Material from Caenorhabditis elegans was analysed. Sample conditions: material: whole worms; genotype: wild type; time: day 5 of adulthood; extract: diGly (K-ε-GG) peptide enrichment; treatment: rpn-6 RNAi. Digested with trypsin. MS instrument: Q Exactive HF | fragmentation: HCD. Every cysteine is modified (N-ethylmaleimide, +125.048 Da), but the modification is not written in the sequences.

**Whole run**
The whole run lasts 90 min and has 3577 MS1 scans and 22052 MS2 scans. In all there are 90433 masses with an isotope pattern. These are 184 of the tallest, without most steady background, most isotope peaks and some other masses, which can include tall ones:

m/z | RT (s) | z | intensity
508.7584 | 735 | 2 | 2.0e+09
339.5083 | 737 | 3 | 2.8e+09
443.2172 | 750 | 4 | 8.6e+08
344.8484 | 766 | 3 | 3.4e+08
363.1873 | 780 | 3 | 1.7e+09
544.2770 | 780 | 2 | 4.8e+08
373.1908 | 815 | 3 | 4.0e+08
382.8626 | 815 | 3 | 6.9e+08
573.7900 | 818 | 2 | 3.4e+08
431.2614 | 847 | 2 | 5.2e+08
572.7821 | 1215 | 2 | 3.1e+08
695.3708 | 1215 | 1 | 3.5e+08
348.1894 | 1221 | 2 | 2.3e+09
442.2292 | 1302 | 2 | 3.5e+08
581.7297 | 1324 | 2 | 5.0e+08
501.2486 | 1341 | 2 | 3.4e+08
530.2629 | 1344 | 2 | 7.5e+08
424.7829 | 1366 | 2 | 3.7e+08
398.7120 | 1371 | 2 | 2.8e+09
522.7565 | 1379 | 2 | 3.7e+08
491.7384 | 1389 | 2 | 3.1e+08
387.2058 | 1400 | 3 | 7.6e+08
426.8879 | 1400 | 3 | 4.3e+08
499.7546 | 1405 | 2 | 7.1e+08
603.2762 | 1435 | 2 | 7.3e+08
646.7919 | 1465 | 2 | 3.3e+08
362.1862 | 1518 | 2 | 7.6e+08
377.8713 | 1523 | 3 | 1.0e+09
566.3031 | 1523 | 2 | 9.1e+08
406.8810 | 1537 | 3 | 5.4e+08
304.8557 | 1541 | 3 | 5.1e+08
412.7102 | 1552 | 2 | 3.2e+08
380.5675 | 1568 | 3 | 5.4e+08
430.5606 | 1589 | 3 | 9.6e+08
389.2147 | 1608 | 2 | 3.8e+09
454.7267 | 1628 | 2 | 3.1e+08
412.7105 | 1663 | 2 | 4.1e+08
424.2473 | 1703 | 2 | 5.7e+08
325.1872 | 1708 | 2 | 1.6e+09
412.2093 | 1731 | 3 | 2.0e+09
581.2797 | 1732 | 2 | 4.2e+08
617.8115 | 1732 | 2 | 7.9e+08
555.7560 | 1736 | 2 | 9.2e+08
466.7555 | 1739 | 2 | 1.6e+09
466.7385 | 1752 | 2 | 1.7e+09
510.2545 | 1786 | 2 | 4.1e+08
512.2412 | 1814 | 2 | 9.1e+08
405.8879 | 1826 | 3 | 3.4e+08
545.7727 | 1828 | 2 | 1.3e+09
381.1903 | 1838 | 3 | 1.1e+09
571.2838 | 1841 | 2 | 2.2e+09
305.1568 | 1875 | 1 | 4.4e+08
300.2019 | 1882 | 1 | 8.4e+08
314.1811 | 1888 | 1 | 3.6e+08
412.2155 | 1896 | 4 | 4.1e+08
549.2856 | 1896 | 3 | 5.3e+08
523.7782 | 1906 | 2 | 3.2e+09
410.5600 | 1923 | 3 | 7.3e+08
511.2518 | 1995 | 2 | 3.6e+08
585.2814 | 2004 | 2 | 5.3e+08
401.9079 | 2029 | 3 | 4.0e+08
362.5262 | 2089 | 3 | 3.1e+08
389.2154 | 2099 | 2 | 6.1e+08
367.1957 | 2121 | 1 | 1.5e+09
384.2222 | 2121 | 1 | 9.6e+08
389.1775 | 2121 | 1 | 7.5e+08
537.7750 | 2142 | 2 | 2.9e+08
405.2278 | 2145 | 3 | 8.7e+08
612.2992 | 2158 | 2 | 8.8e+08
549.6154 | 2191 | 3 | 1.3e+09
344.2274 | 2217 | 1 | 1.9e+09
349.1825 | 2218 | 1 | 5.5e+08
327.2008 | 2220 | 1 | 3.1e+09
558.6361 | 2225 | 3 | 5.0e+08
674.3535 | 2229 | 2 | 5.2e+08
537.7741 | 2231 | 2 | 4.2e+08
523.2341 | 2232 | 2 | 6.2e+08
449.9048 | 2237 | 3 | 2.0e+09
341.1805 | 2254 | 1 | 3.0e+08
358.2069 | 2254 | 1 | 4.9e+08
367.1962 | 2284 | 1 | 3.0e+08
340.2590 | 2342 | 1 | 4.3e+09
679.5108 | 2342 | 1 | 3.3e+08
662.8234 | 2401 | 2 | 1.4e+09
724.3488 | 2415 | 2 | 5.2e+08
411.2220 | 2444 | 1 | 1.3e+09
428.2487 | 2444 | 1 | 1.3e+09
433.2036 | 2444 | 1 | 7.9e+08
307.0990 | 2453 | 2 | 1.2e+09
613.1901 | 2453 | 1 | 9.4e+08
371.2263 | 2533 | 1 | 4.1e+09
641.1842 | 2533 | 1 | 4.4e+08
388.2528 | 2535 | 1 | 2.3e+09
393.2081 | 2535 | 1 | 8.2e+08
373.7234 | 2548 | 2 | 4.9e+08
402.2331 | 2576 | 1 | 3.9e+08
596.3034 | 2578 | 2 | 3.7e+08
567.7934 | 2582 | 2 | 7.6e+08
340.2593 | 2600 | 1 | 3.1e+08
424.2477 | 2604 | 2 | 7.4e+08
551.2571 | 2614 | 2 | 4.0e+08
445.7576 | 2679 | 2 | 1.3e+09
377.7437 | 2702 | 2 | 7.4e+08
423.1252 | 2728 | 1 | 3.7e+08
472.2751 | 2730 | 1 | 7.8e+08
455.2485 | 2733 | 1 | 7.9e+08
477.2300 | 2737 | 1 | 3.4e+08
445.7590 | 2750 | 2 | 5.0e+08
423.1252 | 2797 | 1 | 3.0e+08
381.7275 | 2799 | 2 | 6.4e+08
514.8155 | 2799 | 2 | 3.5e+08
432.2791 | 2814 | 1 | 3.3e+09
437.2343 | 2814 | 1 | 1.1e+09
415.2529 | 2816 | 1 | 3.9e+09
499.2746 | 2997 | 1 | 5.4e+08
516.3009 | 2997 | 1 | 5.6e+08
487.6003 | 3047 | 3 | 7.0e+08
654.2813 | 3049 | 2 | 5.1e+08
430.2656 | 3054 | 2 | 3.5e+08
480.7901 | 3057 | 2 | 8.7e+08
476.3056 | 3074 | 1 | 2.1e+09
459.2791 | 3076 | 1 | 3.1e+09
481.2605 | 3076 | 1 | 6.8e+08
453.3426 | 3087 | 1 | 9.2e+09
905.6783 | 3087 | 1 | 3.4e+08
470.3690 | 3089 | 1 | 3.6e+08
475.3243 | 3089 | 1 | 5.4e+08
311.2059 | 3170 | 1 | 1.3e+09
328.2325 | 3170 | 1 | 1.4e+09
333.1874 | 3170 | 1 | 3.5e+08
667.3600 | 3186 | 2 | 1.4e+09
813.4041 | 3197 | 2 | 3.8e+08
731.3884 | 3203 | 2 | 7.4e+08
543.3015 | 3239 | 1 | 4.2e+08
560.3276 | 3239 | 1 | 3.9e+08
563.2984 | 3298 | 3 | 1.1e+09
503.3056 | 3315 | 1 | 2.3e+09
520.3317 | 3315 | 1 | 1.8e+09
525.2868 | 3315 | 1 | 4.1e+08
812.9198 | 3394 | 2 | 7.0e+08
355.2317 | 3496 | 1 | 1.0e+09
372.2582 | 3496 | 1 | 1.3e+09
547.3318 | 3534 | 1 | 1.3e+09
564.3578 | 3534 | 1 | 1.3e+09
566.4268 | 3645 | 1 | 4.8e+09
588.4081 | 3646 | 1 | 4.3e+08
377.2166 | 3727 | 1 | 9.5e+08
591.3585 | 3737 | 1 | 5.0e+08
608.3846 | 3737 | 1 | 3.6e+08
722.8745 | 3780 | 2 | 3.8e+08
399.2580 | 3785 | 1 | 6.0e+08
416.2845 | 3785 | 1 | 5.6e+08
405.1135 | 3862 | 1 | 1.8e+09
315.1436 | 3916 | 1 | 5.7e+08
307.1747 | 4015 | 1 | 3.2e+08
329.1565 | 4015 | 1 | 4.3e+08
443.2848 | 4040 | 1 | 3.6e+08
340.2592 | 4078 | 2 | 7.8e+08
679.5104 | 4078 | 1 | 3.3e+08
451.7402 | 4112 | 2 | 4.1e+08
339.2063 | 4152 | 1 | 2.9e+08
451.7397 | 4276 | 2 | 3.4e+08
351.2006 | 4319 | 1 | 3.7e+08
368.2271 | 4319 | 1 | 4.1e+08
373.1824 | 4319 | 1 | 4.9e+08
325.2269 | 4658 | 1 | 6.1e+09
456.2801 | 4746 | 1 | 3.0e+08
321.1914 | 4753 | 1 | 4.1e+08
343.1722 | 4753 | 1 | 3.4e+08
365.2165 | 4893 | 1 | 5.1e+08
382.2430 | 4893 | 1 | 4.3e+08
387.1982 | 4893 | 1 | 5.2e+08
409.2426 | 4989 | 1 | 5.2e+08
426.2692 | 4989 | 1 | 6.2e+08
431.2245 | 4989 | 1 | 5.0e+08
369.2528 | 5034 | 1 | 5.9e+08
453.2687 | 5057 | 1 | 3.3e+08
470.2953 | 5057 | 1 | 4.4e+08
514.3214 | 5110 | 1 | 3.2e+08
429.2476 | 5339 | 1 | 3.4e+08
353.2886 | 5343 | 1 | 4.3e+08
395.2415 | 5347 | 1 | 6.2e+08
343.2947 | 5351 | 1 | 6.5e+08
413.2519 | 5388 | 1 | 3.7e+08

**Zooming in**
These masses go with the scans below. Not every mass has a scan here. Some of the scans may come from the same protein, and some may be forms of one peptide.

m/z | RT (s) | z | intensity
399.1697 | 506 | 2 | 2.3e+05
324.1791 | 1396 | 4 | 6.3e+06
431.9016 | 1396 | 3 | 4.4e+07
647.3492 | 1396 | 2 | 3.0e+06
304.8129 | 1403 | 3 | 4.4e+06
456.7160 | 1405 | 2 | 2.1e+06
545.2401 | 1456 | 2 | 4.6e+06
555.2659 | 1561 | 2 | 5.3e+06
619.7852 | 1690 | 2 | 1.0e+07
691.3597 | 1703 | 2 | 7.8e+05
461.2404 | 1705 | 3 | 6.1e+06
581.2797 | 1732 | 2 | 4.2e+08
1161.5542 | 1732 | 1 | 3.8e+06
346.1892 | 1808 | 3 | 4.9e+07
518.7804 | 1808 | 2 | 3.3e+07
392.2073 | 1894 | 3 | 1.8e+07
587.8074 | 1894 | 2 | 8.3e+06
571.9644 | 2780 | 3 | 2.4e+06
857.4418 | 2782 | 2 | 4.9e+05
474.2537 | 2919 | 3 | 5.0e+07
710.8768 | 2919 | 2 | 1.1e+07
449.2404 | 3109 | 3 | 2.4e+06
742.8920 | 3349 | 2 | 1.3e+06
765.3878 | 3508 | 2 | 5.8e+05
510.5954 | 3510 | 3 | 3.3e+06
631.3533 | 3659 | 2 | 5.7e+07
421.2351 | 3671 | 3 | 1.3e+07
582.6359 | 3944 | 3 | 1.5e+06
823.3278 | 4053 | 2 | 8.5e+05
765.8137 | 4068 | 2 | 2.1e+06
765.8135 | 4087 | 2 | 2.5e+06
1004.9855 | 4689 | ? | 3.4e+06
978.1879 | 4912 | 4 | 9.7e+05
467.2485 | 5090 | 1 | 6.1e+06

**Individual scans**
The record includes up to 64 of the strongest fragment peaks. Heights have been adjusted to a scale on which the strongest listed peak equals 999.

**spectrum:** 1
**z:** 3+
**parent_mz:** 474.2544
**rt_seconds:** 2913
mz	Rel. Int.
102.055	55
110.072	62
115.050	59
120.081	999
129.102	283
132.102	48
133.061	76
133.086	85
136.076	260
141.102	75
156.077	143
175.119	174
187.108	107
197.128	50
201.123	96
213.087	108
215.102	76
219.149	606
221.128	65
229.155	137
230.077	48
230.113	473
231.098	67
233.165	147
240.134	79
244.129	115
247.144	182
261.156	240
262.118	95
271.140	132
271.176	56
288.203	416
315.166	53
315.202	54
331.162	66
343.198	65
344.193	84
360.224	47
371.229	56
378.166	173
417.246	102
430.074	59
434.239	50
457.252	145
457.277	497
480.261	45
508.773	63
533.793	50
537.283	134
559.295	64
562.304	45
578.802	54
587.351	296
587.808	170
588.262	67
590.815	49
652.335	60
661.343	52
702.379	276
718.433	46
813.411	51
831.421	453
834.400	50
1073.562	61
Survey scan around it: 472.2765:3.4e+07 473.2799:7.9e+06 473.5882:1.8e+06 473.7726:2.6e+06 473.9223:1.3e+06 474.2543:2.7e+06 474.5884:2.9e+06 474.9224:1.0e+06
Ions assigned:
- y1 +R, 175.119
- y2 +I, 288.203
- y3 +E, 417.246
- y5 +LG, 587.351
- y6 +D, 702.379
- y7 +E, 831.421
- y8 +K(+114.04), 1073.562
- y8^2, 537.283
- y9^2 +T, 587.808
- y10^2 +F, 661.343
- b2 +VF, 247.144
- b6, 834.400
- y2-NH3, 271.176
- y7-H2O, 813.411
- y9-H2O^2, 578.802
- y10-H2O^2, 652.335
- a2, 219.149
- int TK(+114.04), 344.193
- int TK(+114.04)ED, 588.262
- imm(E), 102.055
- imm(F), 120.081
Proposed peptide: VFTK(+114.04)EDLGEIR
Match confidence: almost certain, 99%
From: Large ribosomal subunit protein uL10 (rplp-0, Q93572)

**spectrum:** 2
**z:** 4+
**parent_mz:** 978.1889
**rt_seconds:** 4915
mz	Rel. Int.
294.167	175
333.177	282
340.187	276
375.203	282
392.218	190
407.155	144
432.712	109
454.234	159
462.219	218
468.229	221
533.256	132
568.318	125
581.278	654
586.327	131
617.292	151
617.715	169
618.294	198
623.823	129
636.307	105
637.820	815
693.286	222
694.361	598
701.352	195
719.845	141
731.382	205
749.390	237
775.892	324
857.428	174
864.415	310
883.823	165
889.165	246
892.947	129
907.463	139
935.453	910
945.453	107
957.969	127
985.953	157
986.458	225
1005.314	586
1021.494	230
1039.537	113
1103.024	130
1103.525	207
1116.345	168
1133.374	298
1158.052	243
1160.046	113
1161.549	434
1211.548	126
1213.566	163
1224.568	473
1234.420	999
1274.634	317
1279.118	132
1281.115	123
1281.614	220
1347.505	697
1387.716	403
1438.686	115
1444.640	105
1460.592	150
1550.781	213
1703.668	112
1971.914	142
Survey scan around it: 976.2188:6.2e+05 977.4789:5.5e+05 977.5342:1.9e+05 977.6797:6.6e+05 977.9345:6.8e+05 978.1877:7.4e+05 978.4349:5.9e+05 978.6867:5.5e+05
Ions assigned:
- y4, 462.219
- b2 +RH, 294.167
- b5 +PYF, 701.352
- b6 +Y, 864.415
- b6^2, 432.712
- b7 +A, 935.453
- b7^2, 468.229
- b9 +PE, 1161.549
- b9^2, 581.278
- b10 +L, 1274.634
- b10^2, 637.820
- b11 +L, 1387.716
- b11^2, 694.361
- b12 +Y, 1550.781
- b12^2, 775.892
- b13^2 +Y, 857.428
- b14^2 +A, 892.947
- y13-NH3, 1703.668
- a7, 907.463
- int PEL, 340.187
- int VFQ, 375.203
Proposed peptide: RHPYFYAPELLYYANKYNGVFQECCQAEDK
Match confidence: highly likely, 90%
From: Albumin (ALB, P02769, Bos taurus), a common contaminant

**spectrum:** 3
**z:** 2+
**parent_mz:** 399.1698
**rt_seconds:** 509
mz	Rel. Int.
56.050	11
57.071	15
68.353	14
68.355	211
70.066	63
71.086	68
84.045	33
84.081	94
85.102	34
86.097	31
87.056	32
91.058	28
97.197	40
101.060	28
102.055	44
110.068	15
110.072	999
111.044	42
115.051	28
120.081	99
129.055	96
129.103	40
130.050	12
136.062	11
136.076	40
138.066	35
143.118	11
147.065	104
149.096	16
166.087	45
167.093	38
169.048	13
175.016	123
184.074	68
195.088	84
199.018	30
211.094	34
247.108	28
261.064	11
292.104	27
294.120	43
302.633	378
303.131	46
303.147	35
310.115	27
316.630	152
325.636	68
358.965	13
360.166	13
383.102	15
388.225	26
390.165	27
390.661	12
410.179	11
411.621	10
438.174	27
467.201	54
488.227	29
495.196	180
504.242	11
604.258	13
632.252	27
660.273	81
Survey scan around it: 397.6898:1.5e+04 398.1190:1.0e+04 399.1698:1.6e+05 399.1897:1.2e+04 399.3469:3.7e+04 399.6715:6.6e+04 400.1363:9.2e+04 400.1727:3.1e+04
Ions assigned:
- y1 +F, 166.087
- y2 +H, 303.147
- y3 +G, 360.166
- y4 +Q, 488.227
- y6 +GD, 660.273
- b2 +HG, 195.088
- b3 +D, 310.115
- b4 +Q, 438.174
- b5 +G, 495.196
- b6 +H, 632.252
- b6^2, 316.630
- b3-H2O, 292.104
- a2, 167.093
- a4, 410.179
- a5, 467.201
- a6, 604.258
- precursor-H2O^2, 390.165
- precursor-NH3^2, 390.661
- imm(Q-NH3), 84.045
- imm(H), 110.072
- imm(F), 120.081
Proposed peptide: HGDQGHF
Match confidence: almost certain, 98%
From: Aldehyde dehydrogenase domain-containing protein (alh-1, Q20780)

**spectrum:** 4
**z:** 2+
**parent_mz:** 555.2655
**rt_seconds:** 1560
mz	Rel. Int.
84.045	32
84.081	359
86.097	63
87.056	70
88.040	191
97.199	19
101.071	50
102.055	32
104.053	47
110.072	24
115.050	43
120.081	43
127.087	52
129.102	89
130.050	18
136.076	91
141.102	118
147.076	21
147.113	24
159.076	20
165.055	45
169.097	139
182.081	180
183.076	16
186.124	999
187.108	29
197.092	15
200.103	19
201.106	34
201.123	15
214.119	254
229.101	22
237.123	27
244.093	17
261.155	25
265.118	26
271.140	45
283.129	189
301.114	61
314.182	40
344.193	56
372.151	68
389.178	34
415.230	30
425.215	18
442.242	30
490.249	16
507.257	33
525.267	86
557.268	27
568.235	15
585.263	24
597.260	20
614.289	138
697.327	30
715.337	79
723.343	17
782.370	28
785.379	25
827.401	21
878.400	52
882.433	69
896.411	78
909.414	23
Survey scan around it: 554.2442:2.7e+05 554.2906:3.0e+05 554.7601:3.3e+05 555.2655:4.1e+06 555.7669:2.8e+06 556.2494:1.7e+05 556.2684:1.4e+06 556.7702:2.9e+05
Ions assigned:
- y1 +Y, 182.081
- y2 +T, 283.129
- y3 +K(+114.04), 525.267
- y7, 896.411
- b2 +NV, 214.119
- b3 +G, 271.140
- b6 +DQA, 585.263
- b7 +K(+114.04), 827.401
- y2-H2O, 265.118
- y3-H2O, 507.257
- y7-H2O, 878.400
- b2-NH3, 197.092
- b6-NH3, 568.235
- a1, 87.056
- a2, 186.124
- a6, 557.268
- int QA, 200.103
- int DQ, 244.093
- int GDQ, 301.114
- int AK(+114.04), 314.182
- int K(+114.04)T, 344.193
- int GDQA, 372.151
- int AK(+114.04)T, 415.230
- int QAK(+114.04), 442.242
- imm(Q-NH3), 84.045
- imm(D), 88.040
- imm(Q), 101.071
- imm(Y), 136.076
Proposed peptide: NVGDQAK(+114.04)TY
Match confidence: almost certain, 99%
From: Lysosome-Related Organelle protein (lro-1, Q23179)

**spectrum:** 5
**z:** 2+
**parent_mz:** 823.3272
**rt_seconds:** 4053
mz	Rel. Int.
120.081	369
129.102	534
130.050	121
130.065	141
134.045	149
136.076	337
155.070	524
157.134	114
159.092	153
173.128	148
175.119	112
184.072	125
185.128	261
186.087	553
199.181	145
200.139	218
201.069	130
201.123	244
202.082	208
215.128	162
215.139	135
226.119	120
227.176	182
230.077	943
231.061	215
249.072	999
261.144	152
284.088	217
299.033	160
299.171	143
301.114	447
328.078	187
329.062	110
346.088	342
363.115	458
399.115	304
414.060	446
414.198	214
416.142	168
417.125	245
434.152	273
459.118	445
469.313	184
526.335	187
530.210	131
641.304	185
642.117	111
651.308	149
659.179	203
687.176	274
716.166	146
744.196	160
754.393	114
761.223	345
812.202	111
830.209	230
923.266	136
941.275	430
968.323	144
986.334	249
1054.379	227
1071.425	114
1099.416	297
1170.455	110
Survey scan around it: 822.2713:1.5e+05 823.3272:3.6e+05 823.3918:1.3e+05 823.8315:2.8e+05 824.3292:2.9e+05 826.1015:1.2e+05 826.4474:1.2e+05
Ions assigned:
- y1 +D, 134.045
- y2 +D, 249.072
- y3 +N, 363.115
- y4 +A, 434.152
- b3 +CDD, 459.118
- b4 +C, 687.176
- b5 +G, 744.196
- b6 +K(+114.04), 986.334
- b7 +L, 1099.416
- y2-H2O, 231.061
- y3-NH3, 346.088
- y4-H2O, 416.142
- y4-NH3, 417.125
- y5-NH3, 530.210
- b6-H2O, 968.323
- a1, 201.069
- a4, 659.179
- a7, 1071.425
- int LAN, 299.171
- int AND, 301.114
- int LAND, 414.198
- int K(+114.04)LL, 469.313
- int GK(+114.04)LL, 526.335
- int CGK(+114.04)L, 641.304
Proposed peptide: CDDCGK(+114.04)LLANDD
Match confidence: almost certain, 99%
From: UBX domain-containing protein 1 (ubxn-1, Q9TXH9)

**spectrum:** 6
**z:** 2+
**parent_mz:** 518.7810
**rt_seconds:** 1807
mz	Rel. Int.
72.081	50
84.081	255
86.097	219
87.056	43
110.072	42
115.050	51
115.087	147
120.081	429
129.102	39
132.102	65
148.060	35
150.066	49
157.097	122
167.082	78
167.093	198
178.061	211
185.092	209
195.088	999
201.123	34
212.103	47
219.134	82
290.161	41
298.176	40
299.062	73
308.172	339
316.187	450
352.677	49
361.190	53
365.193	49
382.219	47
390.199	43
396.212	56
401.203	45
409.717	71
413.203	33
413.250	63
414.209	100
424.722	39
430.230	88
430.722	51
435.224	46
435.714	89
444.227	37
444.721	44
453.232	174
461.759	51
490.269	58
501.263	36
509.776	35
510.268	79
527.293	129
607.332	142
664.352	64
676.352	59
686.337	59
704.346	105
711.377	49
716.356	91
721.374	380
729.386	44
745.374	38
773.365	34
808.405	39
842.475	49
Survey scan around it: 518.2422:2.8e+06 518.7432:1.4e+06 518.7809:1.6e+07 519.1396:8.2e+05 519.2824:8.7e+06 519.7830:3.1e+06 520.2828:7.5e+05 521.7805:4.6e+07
Ions assigned:
- y1 +L, 132.102
- y2 +S, 219.134
- y3 +P, 316.187
- y4 +N, 430.230
- y6 +GK(+114.04), 729.386
- y7 +L, 842.475
- y8^2 +H, 490.269
- b2 +GH, 195.088
- b3 +L, 308.172
- b4 +G, 365.193
- b5 +K(+114.04), 607.332
- b6 +N, 721.374
- b6^2, 361.190
- b7^2 +P, 409.717
- b8^2 +S, 453.232
- y2-H2O, 201.123
- y3-H2O, 298.176
- y4-NH3, 413.203
- y6-H2O, 711.377
- b3-H2O, 290.161
- b6-NH3, 704.346
- b6-NH3^2, 352.677
- b7-NH3^2, 401.203
- b8-H2O^2, 444.227
- b8-NH3^2, 444.721
- a2, 167.093
- precursor-H2O^2, 509.776
- precursor-NH3^2, 510.268
- int PS-CO, 157.097
- int PS-H2O, 167.082
- int PS, 185.092
- int NP, 212.103
- int LGK(+114.04), 413.250
- int GK(+114.04)N, 414.209
- int LGK(+114.04)N, 527.293
- imm(L/I), 86.097
- imm(N), 87.056
- imm(H), 110.072
Proposed peptide: GHLGK(+114.04)NPSL
Match confidence: almost certain, 99%
From: Large ribosomal subunit protein uL10 (rplp-0, Q93572)

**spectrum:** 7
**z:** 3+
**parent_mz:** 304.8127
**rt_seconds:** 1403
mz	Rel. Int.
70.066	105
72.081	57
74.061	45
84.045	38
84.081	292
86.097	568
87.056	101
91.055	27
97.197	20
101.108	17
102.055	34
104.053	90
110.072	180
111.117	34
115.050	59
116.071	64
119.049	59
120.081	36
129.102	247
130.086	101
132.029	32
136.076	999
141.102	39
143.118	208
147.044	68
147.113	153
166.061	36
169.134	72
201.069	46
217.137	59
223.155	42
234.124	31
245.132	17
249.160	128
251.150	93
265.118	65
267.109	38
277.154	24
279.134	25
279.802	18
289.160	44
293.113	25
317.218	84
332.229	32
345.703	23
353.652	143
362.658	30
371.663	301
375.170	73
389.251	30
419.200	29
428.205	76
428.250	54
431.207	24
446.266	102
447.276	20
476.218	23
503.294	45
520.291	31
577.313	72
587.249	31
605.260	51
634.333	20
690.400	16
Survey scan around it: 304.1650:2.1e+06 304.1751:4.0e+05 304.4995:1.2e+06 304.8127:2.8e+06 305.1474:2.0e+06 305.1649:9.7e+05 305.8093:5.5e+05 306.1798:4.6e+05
Ions assigned:
- y1 +K, 147.113
- y1^2, 74.061
- y2 +C, 375.170
- y3 +T, 476.218
- y4 +E, 605.260
- y5^2 +H, 371.663
- y6^2 +L, 428.205
- y1-H2O, 129.102
- y1-NH3, 130.086
- y4-H2O, 587.249
- y5-H2O^2, 362.658
- b4-H2O, 419.200
- a2, 143.118
- imm(E-H2O), 84.045
- imm(K-NH3), 84.081
- imm(L/I), 86.097
- imm(K), 101.108
- imm(E), 102.055
- imm(H), 110.072
Proposed peptide: GLHETCK
Match confidence: almost certain, 99%
From: Small ribosomal subunit protein eS12 (rps-12, P49196)

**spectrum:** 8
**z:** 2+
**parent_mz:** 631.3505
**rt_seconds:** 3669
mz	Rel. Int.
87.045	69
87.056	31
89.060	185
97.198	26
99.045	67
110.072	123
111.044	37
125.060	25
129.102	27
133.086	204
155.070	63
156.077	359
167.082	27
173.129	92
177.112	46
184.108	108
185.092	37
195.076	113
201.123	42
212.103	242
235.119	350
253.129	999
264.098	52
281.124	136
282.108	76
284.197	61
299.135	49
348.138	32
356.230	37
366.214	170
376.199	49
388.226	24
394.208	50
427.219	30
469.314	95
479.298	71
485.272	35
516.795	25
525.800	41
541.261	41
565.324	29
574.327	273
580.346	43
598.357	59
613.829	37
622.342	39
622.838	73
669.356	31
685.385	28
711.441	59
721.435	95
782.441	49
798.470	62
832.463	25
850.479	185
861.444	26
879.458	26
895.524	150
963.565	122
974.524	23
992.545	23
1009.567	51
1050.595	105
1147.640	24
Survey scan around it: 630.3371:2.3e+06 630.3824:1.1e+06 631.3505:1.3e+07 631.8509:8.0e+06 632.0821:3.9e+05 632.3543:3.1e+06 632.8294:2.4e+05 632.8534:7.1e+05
Ions assigned:
- y1 +H, 156.077
- y2 +P, 253.129
- y3 +L, 366.214
- y4 +L, 479.298
- y5 +K(+114.04), 721.435
- y6 +E, 850.479
- y7 +L, 963.565
- y8 +S, 1050.595
- y8^2, 525.800
- y9 +P, 1147.640
- y9^2, 574.327
- b2 +NP, 212.103
- b3 +S, 299.135
- b5 +LE, 541.261
- b8 +K(+114.04)LL, 1009.567
- y2-H2O, 235.119
- y6-H2O, 832.463
- y8-H2O^2, 516.795
- y9-H2O^2, 565.324
- b2-NH3, 195.076
- b3-H2O, 281.124
- b3-NH3, 282.108
- b4-H2O, 394.208
- b7-NH3, 879.458
- b8-NH3, 992.545
- a1, 87.056
- a2, 184.108
- precursor-H2O^2, 622.342
- precursor-NH3^2, 622.838
- int PS-H2O, 167.082
- int SL-CO, 173.129
- int PS, 185.092
- int SL, 201.123
- int K(+114.04)L, 356.230
- int PSLE, 427.219
- int K(+114.04)LL, 469.314
- int LEK(+114.04), 485.272
- int LEK(+114.04)L, 598.357
- int PSLEK(+114.04), 669.356
- int PSLEK(+114.04)L, 782.441
- imm(H), 110.072
Proposed peptide: NPSLEK(+114.04)LLPH
Match confidence: almost certain, 99%
From: Large ribosomal subunit protein uL10 (rplp-0, Q93572)

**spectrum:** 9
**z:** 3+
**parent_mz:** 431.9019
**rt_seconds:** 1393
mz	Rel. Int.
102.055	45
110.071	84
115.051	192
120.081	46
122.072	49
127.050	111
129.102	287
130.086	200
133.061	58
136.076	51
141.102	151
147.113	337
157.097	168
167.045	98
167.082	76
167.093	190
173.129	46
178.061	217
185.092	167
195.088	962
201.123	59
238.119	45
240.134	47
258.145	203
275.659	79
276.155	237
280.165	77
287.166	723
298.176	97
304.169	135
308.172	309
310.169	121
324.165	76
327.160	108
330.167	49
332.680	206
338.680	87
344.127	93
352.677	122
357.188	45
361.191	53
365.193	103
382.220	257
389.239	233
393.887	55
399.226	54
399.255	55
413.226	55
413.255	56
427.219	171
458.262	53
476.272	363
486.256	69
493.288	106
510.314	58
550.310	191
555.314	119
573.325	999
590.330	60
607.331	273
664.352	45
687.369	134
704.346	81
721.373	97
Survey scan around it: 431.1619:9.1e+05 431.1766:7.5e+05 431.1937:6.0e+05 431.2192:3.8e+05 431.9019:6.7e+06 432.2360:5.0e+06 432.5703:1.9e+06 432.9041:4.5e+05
Against scan 6, the neutral mass is about 257.14 Da heavier. Recurring here: scan 6's b2, b3, b4, b5, b6 and b6^2. Moved by the same mass: scan 6's y1 to 389.239 (y3 here), y2 to 476.272 (y4 here), y3 to 573.325 (y5 here), y4 to 687.369 (y6 here).
Ions assigned:
- y1 +K, 147.113
- y2 +E, 276.155
- y3 +L, 389.239
- y4 +S, 476.272
- y5 +P, 573.325
- y5^2, 287.166
- y6 +N, 687.369
- y9^2 +LGK(+114.04), 550.310
- b2 +GH, 195.088
- b3 +L, 308.172
- b4 +G, 365.193
- b5 +K(+114.04), 607.331
- b5^2, 304.169
- b6 +N, 721.373
- b6^2, 361.191
- y1-H2O, 129.102
- y1-NH3, 130.086
- y2-H2O, 258.145
- y4-H2O, 458.262
- y5-H2O, 555.314
- b6-NH3, 704.346
- b6-NH3^2, 352.677
- a2, 167.093
- int PS-CO, 157.097
- int PS-H2O, 167.082
- int SL-CO, 173.129
- int PS, 185.092
- int SL, 201.123
- int PSL-H2O, 280.165
- int PSL, 298.176
- int SLE, 330.167
- int K(+114.04)N, 357.188
- int PSLE, 427.219
- imm(E), 102.055
- imm(H), 110.071
Proposed peptide: GHLGK(+114.04)NPSLEK
Match confidence: almost certain, 99%
From: Large ribosomal subunit protein uL10 (rplp-0, Q93572)

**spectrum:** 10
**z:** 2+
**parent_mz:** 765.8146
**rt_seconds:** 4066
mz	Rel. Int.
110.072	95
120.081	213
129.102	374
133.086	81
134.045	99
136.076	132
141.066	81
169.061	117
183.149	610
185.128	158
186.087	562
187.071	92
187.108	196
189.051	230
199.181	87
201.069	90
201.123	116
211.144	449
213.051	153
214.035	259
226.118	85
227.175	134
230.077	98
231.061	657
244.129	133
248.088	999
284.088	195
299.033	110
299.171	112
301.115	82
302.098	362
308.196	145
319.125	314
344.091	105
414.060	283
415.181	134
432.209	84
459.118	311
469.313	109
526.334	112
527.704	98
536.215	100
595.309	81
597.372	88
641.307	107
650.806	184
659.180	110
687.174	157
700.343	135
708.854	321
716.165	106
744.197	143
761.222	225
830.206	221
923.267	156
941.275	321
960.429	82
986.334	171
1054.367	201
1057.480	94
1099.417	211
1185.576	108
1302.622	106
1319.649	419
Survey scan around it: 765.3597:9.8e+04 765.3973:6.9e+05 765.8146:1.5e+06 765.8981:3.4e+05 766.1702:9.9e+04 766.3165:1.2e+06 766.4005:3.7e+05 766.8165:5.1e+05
Against scan 5, this peptide measures about 115.03 Da lighter. Recurring here: scan 5's b3, b4, b5, b6, b7 and y1. Shifted by that mass: scan 5's y3 to 248.088 (y2 here), y4 to 319.125 (y3 here).
Ions assigned:
- y1 +D, 134.045
- y2 +N, 248.088
- y3 +A, 319.125
- y4 +L, 432.209
- b2 +CD, 344.091
- b3 +D, 459.118
- b4 +C, 687.174
- b5 +G, 744.197
- b6 +K(+114.04), 986.334
- b7 +L, 1099.417
- y2-H2O, 230.077
- y2-NH3, 231.061
- y3-H2O, 301.115
- y3-NH3, 302.098
- y4-NH3, 415.181
- a1, 201.069
- a4, 659.180
- int LAN, 299.171
- int K(+114.04)LL, 469.313
- int GK(+114.04)LL, 526.334
- int CGK(+114.04)L, 641.307
Proposed peptide: CDDCGK(+114.04)LLAND
Match confidence: almost certain, 99%
From: UBX domain-containing protein 1 (ubxn-1, Q9TXH9)

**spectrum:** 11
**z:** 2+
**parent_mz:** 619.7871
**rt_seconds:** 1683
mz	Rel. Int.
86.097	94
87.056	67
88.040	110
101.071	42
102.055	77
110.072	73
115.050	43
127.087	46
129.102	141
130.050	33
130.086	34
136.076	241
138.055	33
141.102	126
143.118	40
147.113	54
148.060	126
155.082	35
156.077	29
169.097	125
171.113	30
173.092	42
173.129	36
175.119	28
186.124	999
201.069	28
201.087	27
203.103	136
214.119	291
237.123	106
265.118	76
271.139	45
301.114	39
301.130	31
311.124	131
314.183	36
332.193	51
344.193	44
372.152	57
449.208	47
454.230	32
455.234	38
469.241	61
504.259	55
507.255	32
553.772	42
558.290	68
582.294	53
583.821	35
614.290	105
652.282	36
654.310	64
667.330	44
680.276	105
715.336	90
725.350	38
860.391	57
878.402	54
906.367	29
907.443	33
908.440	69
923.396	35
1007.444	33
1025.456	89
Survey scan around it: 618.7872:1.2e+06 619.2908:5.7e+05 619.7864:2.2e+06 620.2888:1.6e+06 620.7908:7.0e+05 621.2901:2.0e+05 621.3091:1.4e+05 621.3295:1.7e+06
Compared with scan 4, this peptide measures about 129.04 Da heavier. Shared peaks include scan 4's b2 and b3. Shifted by that mass: that scan's y1 to 311.124 (y2 here), y3 to 654.310 (y4 here), y7 to 1025.456 (y8 here).
Ions assigned:
- y1 +E, 148.060
- y2 +Y, 311.124
- y4 +K(+114.04)T, 654.310
- y5 +A, 725.350
- y8 +GDQ, 1025.456
- b2 +NV, 214.119
- b3 +G, 271.139
- y1-H2O, 130.050
- y8-H2O, 1007.444
- a1, 87.056
- a2, 186.124
- int TY-CO, 237.123
- int TY, 265.118
- int GDQ, 301.114
- int AK(+114.04), 314.183
- int K(+114.04)T, 344.193
- int GDQA, 372.152
- int K(+114.04)TY, 507.255
- imm(D), 88.040
- imm(Q), 101.071
- imm(E), 102.055
- imm(Y), 136.076
Proposed peptide: NVGDQAK(+114.04)TYE
Match confidence: almost certain, 99%
From: Lysosome-Related Organelle protein (lro-1, Q23179)

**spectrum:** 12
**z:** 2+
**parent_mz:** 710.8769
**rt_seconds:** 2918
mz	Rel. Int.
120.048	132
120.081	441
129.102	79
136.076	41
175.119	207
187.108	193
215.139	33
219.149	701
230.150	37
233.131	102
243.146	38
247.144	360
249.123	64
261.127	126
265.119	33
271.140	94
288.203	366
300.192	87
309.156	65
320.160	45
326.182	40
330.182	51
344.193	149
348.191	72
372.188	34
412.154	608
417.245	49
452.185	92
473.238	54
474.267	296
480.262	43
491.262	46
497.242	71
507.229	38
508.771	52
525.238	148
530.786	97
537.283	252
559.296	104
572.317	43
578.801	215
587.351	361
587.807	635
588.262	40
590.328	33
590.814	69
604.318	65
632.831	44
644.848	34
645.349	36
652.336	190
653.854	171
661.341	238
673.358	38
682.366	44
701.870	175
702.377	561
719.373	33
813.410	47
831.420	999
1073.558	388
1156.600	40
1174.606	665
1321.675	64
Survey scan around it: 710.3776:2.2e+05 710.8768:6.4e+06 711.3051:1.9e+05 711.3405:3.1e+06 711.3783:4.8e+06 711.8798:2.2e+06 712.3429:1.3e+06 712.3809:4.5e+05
Same neutral mass as scan 1, in a different charge state and at about the same time. Shared peaks include scan 1's y3, y5, y6, y7, y8, y8^2, y9^2 and y10^2.
Ions assigned:
- y1 +R, 175.119
- y2 +I, 288.203
- y3 +E, 417.245
- y4 +G, 474.267
- y5 +L, 587.351
- y6 +D, 702.377
- y7 +E, 831.420
- y8 +K(+114.04), 1073.558
- y8^2, 537.283
- y9 +T, 1174.606
- y9^2, 587.807
- y10 +F, 1321.675
- y10^2, 661.341
- b2 +VF, 247.144
- b3 +T, 348.191
- b4 +K(+114.04), 590.328
- b5 +E, 719.373
- y7-H2O, 813.410
- y9-H2O, 1156.600
- y9-H2O^2, 578.801
- y10-H2O^2, 652.336
- b3-H2O, 330.182
- b4-H2O, 572.317
- a2, 219.149
- precursor-H2O^2, 701.870
- int FT, 249.123
- int TK(+114.04)-H2O, 326.182
- int TK(+114.04), 344.193
- int K(+114.04)E, 372.188
- int TK(+114.04)E, 473.238
- int FTK(+114.04), 491.262
- int TK(+114.04)ED, 588.262
- imm(F), 120.081
Proposed peptide: VFTK(+114.04)EDLGEIR
Match confidence: almost certain, 99%
From: Large ribosomal subunit protein uL10 (rplp-0, Q93572)

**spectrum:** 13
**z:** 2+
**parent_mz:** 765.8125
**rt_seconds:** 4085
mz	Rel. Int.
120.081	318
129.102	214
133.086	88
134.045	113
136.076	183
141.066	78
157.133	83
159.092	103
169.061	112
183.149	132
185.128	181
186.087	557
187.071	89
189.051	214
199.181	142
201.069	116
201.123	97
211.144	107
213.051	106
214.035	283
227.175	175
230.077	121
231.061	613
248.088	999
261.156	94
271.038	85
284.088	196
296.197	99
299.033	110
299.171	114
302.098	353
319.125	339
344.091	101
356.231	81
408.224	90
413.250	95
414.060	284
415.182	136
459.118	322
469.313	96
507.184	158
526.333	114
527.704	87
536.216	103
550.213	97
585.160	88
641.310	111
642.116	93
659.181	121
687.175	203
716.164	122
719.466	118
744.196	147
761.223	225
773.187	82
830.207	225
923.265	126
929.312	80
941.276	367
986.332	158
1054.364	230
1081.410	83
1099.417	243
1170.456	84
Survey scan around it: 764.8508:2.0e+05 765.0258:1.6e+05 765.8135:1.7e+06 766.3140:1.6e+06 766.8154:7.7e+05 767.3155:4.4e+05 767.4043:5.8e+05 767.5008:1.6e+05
Same precursor as scan 10 and at about the same time. Recurring here: that scan's b3, b4, b5, b6, b7, y1, y2 and y3.
Ions assigned:
- y1 +D, 134.045
- y2 +N, 248.088
- y3 +A, 319.125
- b2 +CD, 344.091
- b3 +D, 459.118
- b4 +C, 687.175
- b5 +G, 744.196
- b6 +K(+114.04), 986.332
- b7 +L, 1099.417
- b7^2, 550.213
- y2-H2O, 230.077
- y2-NH3, 231.061
- y3-NH3, 302.098
- y4-NH3, 415.182
- b7-H2O, 1081.410
- a1, 201.069
- a4, 659.181
- int LAN, 299.171
- int GK(+114.04)L, 413.250
- int K(+114.04)LL, 469.313
- int GK(+114.04)LL, 526.333
- int CGK(+114.04)L, 641.310
Proposed peptide: CDDCGK(+114.04)LLAND
Match confidence: almost certain, 99%
From: UBX domain-containing protein 1 (ubxn-1, Q9TXH9)

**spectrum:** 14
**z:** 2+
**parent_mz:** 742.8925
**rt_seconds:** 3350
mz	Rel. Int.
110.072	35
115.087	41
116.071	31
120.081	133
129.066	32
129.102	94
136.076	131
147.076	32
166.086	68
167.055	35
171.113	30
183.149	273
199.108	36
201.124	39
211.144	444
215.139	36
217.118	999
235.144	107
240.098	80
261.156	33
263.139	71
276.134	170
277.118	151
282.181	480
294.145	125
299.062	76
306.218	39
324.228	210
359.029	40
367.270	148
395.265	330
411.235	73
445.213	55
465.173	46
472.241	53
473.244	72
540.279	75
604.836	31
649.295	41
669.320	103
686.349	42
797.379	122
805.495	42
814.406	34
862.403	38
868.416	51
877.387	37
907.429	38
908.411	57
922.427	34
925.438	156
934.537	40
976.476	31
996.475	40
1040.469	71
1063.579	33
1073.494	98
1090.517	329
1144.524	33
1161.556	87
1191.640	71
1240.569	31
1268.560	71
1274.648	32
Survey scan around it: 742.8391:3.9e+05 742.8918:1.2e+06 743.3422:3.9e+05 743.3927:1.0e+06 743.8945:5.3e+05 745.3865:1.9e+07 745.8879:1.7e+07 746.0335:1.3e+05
Ions assigned:
- y1 +F, 166.086
- y2 +Q, 294.145
- y6, 922.427
- y8 +PA, 1090.517
- y9 +A, 1161.556
- y10 +L, 1274.648
- y11^2 +P, 686.349
- b2 +LP, 211.144
- b3 +L, 324.228
- b4 +A, 395.265
- b7 +PAK(+114.04), 805.495
- b8 +E, 934.537
- b9 +E, 1063.579
- b10 +Q, 1191.640
- y2-H2O, 276.134
- y2-NH3, 277.118
- y8-NH3, 1073.494
- y9-NH3, 1144.524
- b3-H2O, 306.218
- a2, 183.149
- a4, 367.270
- int PLA, 282.181
- int PAK(+114.04), 411.235
- int PAK(+114.04)E, 540.279
- int PAK(+114.04)EE, 669.320
- int PAK(+114.04)EEQ, 797.379
- imm(F), 120.081
Proposed peptide: LPLAPAK(+114.04)EEQQF
Match confidence: almost certain, 99%
From: Lysosome-Related Organelle protein (lro-1, Q23179)

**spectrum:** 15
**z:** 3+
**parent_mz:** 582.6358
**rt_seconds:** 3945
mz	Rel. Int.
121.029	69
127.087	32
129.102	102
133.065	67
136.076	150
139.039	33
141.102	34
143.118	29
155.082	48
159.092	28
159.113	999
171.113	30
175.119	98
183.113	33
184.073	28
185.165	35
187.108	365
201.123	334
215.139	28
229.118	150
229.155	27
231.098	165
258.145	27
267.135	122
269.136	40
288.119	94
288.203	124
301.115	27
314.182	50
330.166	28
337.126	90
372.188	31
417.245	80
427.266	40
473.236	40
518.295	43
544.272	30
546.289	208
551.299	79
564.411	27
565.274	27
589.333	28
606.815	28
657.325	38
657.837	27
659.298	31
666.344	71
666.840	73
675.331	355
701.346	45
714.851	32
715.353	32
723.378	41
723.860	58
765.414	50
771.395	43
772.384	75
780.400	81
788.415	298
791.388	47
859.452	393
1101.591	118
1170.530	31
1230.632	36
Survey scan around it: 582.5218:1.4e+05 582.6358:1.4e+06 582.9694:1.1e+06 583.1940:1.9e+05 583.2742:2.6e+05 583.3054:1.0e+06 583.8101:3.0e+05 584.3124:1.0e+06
Ions assigned:
- y1 +R, 175.119
- y2 +L, 288.203
- y3 +E, 417.245
- y4 +E, 546.289
- y5 +E, 675.331
- y6 +L, 788.415
- y7 +A, 859.452
- y8 +K(+114.04), 1101.591
- y8^2, 551.299
- y9 +E, 1230.632
- y10^2 +T, 666.344
- y11^2 +D, 723.860
- y12^2 +I, 780.400
- b2 +SV, 187.108
- y5-H2O, 657.325
- y6-NH3, 771.395
- y9-H2O^2, 606.815
- y10-NH3^2, 657.837
- y11-H2O^2, 714.851
- a2, 159.113
- int ID-CO, 201.123
- int ID, 229.118
- int TE, 231.098
- int K(+114.04)A, 314.182
- int IDT, 330.166
- int EK(+114.04), 372.188
- int K(+114.04)AL, 427.266
- int TEK(+114.04), 473.236
- int TEK(+114.04)A, 544.272
- y10^2+i, 666.840
- y11-H2O^2+i, 715.353
Proposed peptide: SVIDTEK(+114.04)ALEEELR
Match confidence: almost certain, 99%
From: Lysosome-Related Organelle protein (lro-1, Q23179)

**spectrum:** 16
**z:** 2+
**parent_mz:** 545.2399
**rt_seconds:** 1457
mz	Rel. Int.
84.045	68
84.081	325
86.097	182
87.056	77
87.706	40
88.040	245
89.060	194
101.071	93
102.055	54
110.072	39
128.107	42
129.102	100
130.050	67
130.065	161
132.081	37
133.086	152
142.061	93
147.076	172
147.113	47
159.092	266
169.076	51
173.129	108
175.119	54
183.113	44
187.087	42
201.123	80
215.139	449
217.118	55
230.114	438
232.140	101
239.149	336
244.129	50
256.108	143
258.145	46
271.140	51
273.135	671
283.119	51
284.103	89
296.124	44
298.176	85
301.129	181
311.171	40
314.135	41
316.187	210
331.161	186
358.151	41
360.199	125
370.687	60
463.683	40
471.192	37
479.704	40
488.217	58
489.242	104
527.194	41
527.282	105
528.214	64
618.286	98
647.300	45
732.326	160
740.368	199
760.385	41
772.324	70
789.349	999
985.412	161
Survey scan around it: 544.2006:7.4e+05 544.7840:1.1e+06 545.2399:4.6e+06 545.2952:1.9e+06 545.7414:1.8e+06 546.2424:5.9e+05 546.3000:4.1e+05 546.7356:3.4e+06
Ions assigned:
- y1 +R, 175.119
- y2 +G, 232.140
- y3 +Q, 360.199
- y4 +E, 489.242
- y5 +E, 618.286
- y6 +N, 732.326
- y7 +G, 789.349
- y8^2 +W, 488.217
- b2 +NW, 301.129
- b3 +G, 358.151
- y7-NH3, 772.324
- y8-NH3^2, 479.704
- b2-H2O, 283.119
- b2-NH3, 284.103
- a1, 87.056
- a2, 273.135
- imm(E-H2O), 84.045
- imm(Q), 101.071
- imm(E), 102.055
- imm(W), 159.092
Proposed peptide: NWGNEEQGR
Match confidence: almost certain, 99%
From: Small ribosomal subunit protein eS12 (rps-12, P49196)

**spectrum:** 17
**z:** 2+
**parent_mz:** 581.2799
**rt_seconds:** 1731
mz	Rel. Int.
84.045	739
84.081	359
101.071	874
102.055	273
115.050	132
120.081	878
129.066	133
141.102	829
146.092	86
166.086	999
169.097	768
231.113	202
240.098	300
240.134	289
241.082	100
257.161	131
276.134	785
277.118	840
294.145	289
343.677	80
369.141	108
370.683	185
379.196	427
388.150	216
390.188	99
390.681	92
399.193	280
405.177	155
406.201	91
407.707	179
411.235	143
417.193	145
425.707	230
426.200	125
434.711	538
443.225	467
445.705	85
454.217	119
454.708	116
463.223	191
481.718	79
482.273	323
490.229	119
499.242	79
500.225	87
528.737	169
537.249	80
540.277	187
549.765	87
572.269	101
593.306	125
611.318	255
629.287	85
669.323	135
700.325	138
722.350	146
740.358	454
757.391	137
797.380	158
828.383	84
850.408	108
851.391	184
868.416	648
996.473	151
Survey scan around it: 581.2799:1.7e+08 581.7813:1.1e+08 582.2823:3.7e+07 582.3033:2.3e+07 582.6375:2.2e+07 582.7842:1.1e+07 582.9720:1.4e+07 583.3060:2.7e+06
Relative to scan 14, the neutral mass is about 323.23 Da lighter. Shared peaks include scan 14's y1 and y2. Shifted by that mass: that scan's b7 to 482.273 (b4 here), b8 to 611.318 (b5 here), b9 to 740.358 (b6 here), b10 to 868.416 (b7 here).
Ions assigned:
- y1 +F, 166.086
- y2 +Q, 294.145
- b2 +AP, 169.097
- b3 +A, 240.134
- b4 +K(+114.04), 482.273
- b5 +E, 611.318
- b6 +E, 740.358
- b6^2, 370.683
- b7 +Q, 868.416
- b7^2, 434.711
- b8 +Q, 996.473
- y2-H2O, 276.134
- y2-NH3, 277.118
- y3-NH3, 405.177
- y8-NH3^2, 537.249
- b5-H2O, 593.306
- b6-H2O, 722.350
- b7-H2O, 850.408
- b7-NH3, 851.391
- b7-H2O^2, 425.707
- b7-NH3^2, 426.200
- b8-NH3^2, 490.229
- a2, 141.102
- precursor-H2O^2, 572.269
- int PAK(+114.04), 411.235
- int AK(+114.04)E, 443.225
- int PAK(+114.04)E, 540.277
- int K(+114.04)EEQ, 629.287
- int PAK(+114.04)EE, 669.323
- int PAK(+114.04)EEQ, 797.380
- imm(E-H2O), 84.045
- imm(Q), 101.071
- imm(E), 102.055
- imm(F), 120.081
Proposed peptide: APAK(+114.04)EEQQF
Match confidence: almost certain, 98%
From: Lysosome-Related Organelle protein (lro-1, Q23179)

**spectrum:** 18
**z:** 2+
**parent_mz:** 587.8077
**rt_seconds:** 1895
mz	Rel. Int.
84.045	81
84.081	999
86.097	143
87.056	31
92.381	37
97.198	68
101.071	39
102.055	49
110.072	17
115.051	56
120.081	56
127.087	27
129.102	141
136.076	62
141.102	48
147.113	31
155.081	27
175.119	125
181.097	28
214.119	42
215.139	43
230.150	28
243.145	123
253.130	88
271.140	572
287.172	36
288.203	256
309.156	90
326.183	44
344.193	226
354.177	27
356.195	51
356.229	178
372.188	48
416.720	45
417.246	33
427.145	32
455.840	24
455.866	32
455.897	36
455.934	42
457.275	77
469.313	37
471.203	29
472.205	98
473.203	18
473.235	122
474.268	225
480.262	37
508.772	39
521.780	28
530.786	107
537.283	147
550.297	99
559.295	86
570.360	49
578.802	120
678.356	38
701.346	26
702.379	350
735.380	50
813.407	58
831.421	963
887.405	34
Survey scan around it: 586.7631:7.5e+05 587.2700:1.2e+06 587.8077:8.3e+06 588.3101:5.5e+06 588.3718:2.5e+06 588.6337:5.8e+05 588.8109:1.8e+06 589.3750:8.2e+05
Against scan 12, the neutral mass is about 246.14 Da lighter. Shared peaks include scan 12's y1, y2, y3, y4, y6, y7 and y8^2. Shifted by that mass: scan 12's b4 to 344.193 (b2 here), b5 to 473.235 (b3 here).
Ions assigned:
- y1 +R, 175.119
- y2 +I, 288.203
- y3 +E, 417.246
- y4 +G, 474.268
- y6 +DL, 702.379
- y7 +E, 831.421
- y8^2 +K(+114.04), 537.283
- b2 +TK(+114.04), 344.193
- b3 +E, 473.235
- b5 +DL, 701.346
- b7 +GE, 887.405
- y7-H2O, 813.407
- b2-H2O, 326.183
- precursor-H2O^2, 578.802
- int K(+114.04)E-H2O, 354.177
- int K(+114.04)E, 372.188
- imm(E-H2O), 84.045
- imm(L/I), 86.097
- imm(E), 102.055
Proposed peptide: TK(+114.04)EDLGEIR
Match confidence: almost certain, 99%
From: Large ribosomal subunit protein uL10 (rplp-0, Q93572)

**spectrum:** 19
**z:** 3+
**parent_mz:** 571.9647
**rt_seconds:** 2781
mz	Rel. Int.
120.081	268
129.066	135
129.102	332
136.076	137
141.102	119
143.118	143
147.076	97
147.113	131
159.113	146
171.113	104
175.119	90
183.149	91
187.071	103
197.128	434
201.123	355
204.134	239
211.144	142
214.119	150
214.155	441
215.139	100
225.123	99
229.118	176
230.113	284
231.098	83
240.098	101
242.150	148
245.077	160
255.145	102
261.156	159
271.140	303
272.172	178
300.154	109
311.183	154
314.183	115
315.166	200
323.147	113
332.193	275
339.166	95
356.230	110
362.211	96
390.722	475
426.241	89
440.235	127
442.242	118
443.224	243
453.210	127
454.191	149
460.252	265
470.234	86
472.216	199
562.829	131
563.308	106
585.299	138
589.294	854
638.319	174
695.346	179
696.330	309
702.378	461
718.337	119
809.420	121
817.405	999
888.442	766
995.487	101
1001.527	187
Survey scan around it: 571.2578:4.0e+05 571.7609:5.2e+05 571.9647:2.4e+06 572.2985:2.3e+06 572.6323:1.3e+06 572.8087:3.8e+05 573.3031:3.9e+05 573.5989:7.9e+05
Ions assigned:
- y1 +K, 147.113
- y2 +G, 204.134
- y3 +Q, 332.193
- y4 +Q, 460.252
- y5 +E, 589.294
- y6 +I, 702.378
- y7 +D, 817.405
- y8 +A, 888.442
- y9 +L, 1001.527
- b2 +QI, 242.150
- y1-H2O, 129.102
- y3-H2O, 314.183
- y3-NH3, 315.166
- y4-H2O, 442.242
- y4-NH3, 443.224
- b2-NH3, 225.123
- b3-NH3, 339.166
- b4-H2O, 453.210
- b4-NH3, 454.191
- b5-H2O, 695.346
- b5-NH3, 696.330
- b6-NH3, 809.420
- b7-H2O^2, 440.235
- b8-NH3, 995.487
- a2, 214.155
- int AD, 187.071
- int DI-CO, 201.123
- int DI, 229.118
- int LAD, 300.154
- int K(+114.04)L, 356.230
- int NDK(+114.04), 472.216
- int INDK(+114.04), 585.299
Proposed peptide: QINDK(+114.04)LADIEQQGK
Match confidence: almost certain, 99%
From: Lysosome-Related Organelle protein (lro-1, Q23179)

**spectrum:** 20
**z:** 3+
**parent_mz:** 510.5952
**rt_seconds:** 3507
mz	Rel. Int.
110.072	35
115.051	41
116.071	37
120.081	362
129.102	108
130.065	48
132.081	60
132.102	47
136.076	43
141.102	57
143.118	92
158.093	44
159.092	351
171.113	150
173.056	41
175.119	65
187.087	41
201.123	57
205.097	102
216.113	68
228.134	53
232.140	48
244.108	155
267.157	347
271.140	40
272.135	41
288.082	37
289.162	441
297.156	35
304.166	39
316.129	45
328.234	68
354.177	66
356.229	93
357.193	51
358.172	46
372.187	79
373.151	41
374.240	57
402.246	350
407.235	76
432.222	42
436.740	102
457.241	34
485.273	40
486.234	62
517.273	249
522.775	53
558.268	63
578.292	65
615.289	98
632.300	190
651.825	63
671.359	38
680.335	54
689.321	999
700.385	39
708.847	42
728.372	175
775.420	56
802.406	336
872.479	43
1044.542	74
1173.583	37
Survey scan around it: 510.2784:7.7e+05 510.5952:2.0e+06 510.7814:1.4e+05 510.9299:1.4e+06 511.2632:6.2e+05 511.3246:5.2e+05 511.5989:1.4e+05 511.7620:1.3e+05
Ions assigned:
- y1 +R, 175.119
- y2 +G, 232.140
- y3 +G, 289.162
- y4 +L, 402.246
- y5 +D, 517.273
- y6 +D, 632.300
- y7 +G, 689.321
- y8 +I, 802.406
- y9 +K(+114.04), 1044.542
- y9^2, 522.775
- y10 +E, 1173.583
- y11^2 +W, 680.335
- y12^2 +G, 708.847
- b2 +IG, 171.113
- b3 +W, 357.193
- b4 +E, 486.234
- b5 +K(+114.04), 728.372
- y1-NH3, 158.093
- y3-NH3, 272.135
- y10-H2O^2, 578.292
- a2, 143.118
- int GG, 115.051
- int GD, 173.056
- int GW-CO, 216.113
- int LGG, 228.134
- int GW, 244.108
- int GDD, 288.082
- int WE, 316.129
- int K(+114.04)I-CO, 328.234
- int EK(+114.04)-H2O, 354.177
- int K(+114.04)I, 356.229
- int EK(+114.04), 372.187
- int GWE, 373.151
- int EK(+114.04)I, 485.273
- int WEK(+114.04), 558.268
- int GWEK(+114.04), 615.289
- imm(W), 159.092
Proposed peptide: IGWEK(+114.04)IGDDLGGR
Match confidence: almost certain, 99%
From: Peptide-N(4)-(N-acetyl-beta-glucosaminyl)asparagine amidase (png-1, Q9TW67)

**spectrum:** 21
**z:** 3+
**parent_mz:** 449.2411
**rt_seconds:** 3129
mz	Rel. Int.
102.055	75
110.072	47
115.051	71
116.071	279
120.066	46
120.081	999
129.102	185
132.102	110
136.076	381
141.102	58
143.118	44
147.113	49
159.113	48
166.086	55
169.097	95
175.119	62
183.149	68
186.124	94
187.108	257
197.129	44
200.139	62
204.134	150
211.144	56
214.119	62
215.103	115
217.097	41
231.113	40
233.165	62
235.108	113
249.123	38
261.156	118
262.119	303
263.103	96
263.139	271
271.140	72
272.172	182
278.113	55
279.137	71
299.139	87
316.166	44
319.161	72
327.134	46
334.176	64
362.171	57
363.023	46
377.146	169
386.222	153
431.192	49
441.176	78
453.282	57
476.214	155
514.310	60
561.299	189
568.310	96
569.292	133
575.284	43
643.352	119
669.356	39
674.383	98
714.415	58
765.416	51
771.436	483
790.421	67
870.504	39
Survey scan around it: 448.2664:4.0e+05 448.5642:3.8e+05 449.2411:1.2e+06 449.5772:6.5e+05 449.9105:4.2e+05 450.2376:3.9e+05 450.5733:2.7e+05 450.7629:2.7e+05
Ions assigned:
- y1 +K, 147.113
- y2 +G, 204.134
- y3 +D, 319.161
- y4 +K(+114.04), 561.299
- y5 +L, 674.383
- y6 +P, 771.436
- y6^2, 386.222
- y7 +V, 870.504
- b2 +VD, 215.103
- b3 +F, 362.171
- b4 +N, 476.214
- b5 +V, 575.284
- y1-H2O, 129.102
- y2-H2O, 186.124
- a2, 187.108
- a3, 334.176
- int DFN, 377.146
- int PLK(+114.04), 453.282
- int PLK(+114.04)D, 568.310
- imm(F), 120.081
Proposed peptide: VDFNVPLK(+114.04)DGK
Match confidence: almost certain, 99%
From: Probable phosphoglycerate kinase (pgk-1, P91427)

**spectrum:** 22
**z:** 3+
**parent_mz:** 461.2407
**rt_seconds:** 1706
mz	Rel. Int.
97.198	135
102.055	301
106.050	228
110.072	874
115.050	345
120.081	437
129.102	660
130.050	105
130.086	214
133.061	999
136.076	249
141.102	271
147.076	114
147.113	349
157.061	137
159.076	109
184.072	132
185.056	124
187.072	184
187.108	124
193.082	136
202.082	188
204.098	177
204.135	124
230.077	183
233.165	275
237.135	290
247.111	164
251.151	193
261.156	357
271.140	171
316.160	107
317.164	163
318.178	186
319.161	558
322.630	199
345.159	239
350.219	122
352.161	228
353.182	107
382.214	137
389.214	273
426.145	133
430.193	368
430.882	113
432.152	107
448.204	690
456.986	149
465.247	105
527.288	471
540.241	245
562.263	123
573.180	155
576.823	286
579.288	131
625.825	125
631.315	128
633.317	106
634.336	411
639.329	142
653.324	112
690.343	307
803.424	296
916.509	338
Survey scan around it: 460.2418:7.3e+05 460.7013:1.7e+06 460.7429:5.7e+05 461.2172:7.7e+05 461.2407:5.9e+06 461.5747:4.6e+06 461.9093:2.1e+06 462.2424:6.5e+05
Ions assigned:
- y1 +K, 147.113
- y3 +GD, 319.161
- y4 +E, 448.204
- y5 +K(+114.04), 690.343
- y6 +I, 803.424
- y7 +L, 916.509
- y8^2 +H, 527.288
- y9^2 +V, 576.823
- y10^2 +D, 634.336
- b2 +ND, 230.077
- b5 +VHL, 579.288
- y1-H2O, 129.102
- y1-NH3, 130.086
- y4-H2O, 430.193
- y10-NH3^2, 625.825
- b5-NH3, 562.263
- a2, 202.082
- int VHL, 350.219
- int DVH, 352.161
- int DVHL, 465.247
- imm(E), 102.055
- imm(H), 110.072
Proposed peptide: NDVHLIK(+114.04)EGDK
Match confidence: almost certain, 99%
From: Large ribosomal subunit protein uL10 (rplp-0, Q93572)

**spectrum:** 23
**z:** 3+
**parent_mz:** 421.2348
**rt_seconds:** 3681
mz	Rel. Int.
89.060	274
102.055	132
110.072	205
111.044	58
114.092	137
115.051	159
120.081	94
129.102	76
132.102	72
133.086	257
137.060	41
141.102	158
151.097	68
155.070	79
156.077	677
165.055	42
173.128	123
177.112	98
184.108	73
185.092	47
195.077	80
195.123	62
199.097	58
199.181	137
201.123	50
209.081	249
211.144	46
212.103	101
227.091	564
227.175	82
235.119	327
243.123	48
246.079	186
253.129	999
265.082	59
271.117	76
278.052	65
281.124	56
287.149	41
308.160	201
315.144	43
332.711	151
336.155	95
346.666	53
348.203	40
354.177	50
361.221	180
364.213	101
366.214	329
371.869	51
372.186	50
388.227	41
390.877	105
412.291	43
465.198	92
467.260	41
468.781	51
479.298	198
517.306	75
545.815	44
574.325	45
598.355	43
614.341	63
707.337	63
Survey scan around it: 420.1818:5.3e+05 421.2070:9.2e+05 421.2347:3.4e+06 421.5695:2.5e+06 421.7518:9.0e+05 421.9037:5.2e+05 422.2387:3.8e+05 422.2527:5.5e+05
Same neutral mass as scan 8, in a different charge state and at about the same time. The peaks in common include scan 8's b2, y1, y2, y3, y4 and y9^2.
Ions assigned:
- y1 +H, 156.077
- y2 +P, 253.129
- y3 +L, 366.214
- y4 +L, 479.298
- y5^2 +K(+114.04), 361.221
- y9^2, 574.325
- b2 +NP, 212.103
- y2-H2O, 235.119
- y3-H2O, 348.203
- b2-NH3, 195.077
- b3-H2O, 281.124
- a2, 184.108
- int LEK(+114.04)L, 598.355
- imm(E), 102.055
- imm(H), 110.072
Proposed peptide: NPSLEK(+114.04)LLPH
Match confidence: almost certain, 99%
From: Large ribosomal subunit protein uL10 (rplp-0, Q93572)

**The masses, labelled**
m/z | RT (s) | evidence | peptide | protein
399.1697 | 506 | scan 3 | HGDQGHF | alh-1
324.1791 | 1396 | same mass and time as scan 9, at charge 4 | GHLGK(+114.04)NPSLEK | rplp-0
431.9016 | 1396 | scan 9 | GHLGK(+114.04)NPSLEK | rplp-0
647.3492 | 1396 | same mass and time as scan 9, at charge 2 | GHLGK(+114.04)NPSLEK | rplp-0
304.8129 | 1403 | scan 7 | GLHETCK | rps-12
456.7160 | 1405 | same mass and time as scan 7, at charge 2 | GLHETCK | rps-12
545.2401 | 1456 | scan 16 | NWGNEEQGR | rps-12
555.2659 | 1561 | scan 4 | NVGDQAK(+114.04)TY | lro-1
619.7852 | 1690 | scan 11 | NVGDQAK(+114.04)TYE | lro-1
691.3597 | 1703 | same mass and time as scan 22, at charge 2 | NDVHLIK(+114.04)EGDK | rplp-0
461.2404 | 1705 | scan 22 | NDVHLIK(+114.04)EGDK | rplp-0
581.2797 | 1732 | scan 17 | APAK(+114.04)EEQQF | lro-1
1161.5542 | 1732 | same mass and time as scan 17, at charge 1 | APAK(+114.04)EEQQF | lro-1
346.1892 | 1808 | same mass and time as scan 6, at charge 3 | GHLGK(+114.04)NPSL | rplp-0
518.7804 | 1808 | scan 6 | GHLGK(+114.04)NPSL | rplp-0
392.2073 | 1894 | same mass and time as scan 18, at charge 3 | TK(+114.04)EDLGEIR | rplp-0
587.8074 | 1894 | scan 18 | TK(+114.04)EDLGEIR | rplp-0
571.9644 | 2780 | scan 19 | QINDK(+114.04)LADIEQQGK | lro-1
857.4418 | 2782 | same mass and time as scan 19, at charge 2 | QINDK(+114.04)LADIEQQGK | lro-1
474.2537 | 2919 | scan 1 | VFTK(+114.04)EDLGEIR | rplp-0
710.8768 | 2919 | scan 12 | VFTK(+114.04)EDLGEIR | rplp-0
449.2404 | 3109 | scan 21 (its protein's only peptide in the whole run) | VDFNVPLK(+114.04)DGK | pgk-1 (rests on one peptide)
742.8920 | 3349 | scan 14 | LPLAPAK(+114.04)EEQQF | lro-1
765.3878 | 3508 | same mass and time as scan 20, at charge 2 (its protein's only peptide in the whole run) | IGWEK(+114.04)IGDDLGGR | png-1 (rests on one peptide)
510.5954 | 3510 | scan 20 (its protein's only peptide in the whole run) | IGWEK(+114.04)IGDDLGGR | png-1 (rests on one peptide)
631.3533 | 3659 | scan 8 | NPSLEK(+114.04)LLPH | rplp-0
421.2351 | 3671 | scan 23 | NPSLEK(+114.04)LLPH | rplp-0
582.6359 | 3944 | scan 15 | SVIDTEK(+114.04)ALEEELR | lro-1
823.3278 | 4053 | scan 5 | CDDCGK(+114.04)LLANDD | ubxn-1
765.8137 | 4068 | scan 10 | CDDCGK(+114.04)LLAND | ubxn-1
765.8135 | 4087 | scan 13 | CDDCGK(+114.04)LLAND | ubxn-1
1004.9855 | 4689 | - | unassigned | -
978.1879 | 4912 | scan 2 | RHPYFYAPELLYYANKYNGVFQECCQAEDK | ALB of Bos taurus, a contaminant
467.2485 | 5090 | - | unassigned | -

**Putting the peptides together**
- Scans 1, 6, 8, 9, 12, 18, 22 and 23: 6 peptides of Large ribosomal subunit protein uL10 (rplp-0, Q93572). These scans cover residues 67-81, 89-99 and 156-166 of its 312 residues.
- Scans 4, 11, 14, 15, 17 and 19: 6 peptides of Lysosome-Related Organelle protein (lro-1, Q23179). These scans cover residues 31-44, 238-261 and 403-414 of its 414 residues.
- Scans 5, 10 and 13: 2 peptides of UBX domain-containing protein 1 (ubxn-1, Q9TXH9). These scans cover residues 69-80 of its 299 residues.
- Scans 7 and 16: 2 peptides of Small ribosomal subunit protein eS12 (rps-12, P49196). These scans cover residues 42-48 and 121-129 of its 140 residues.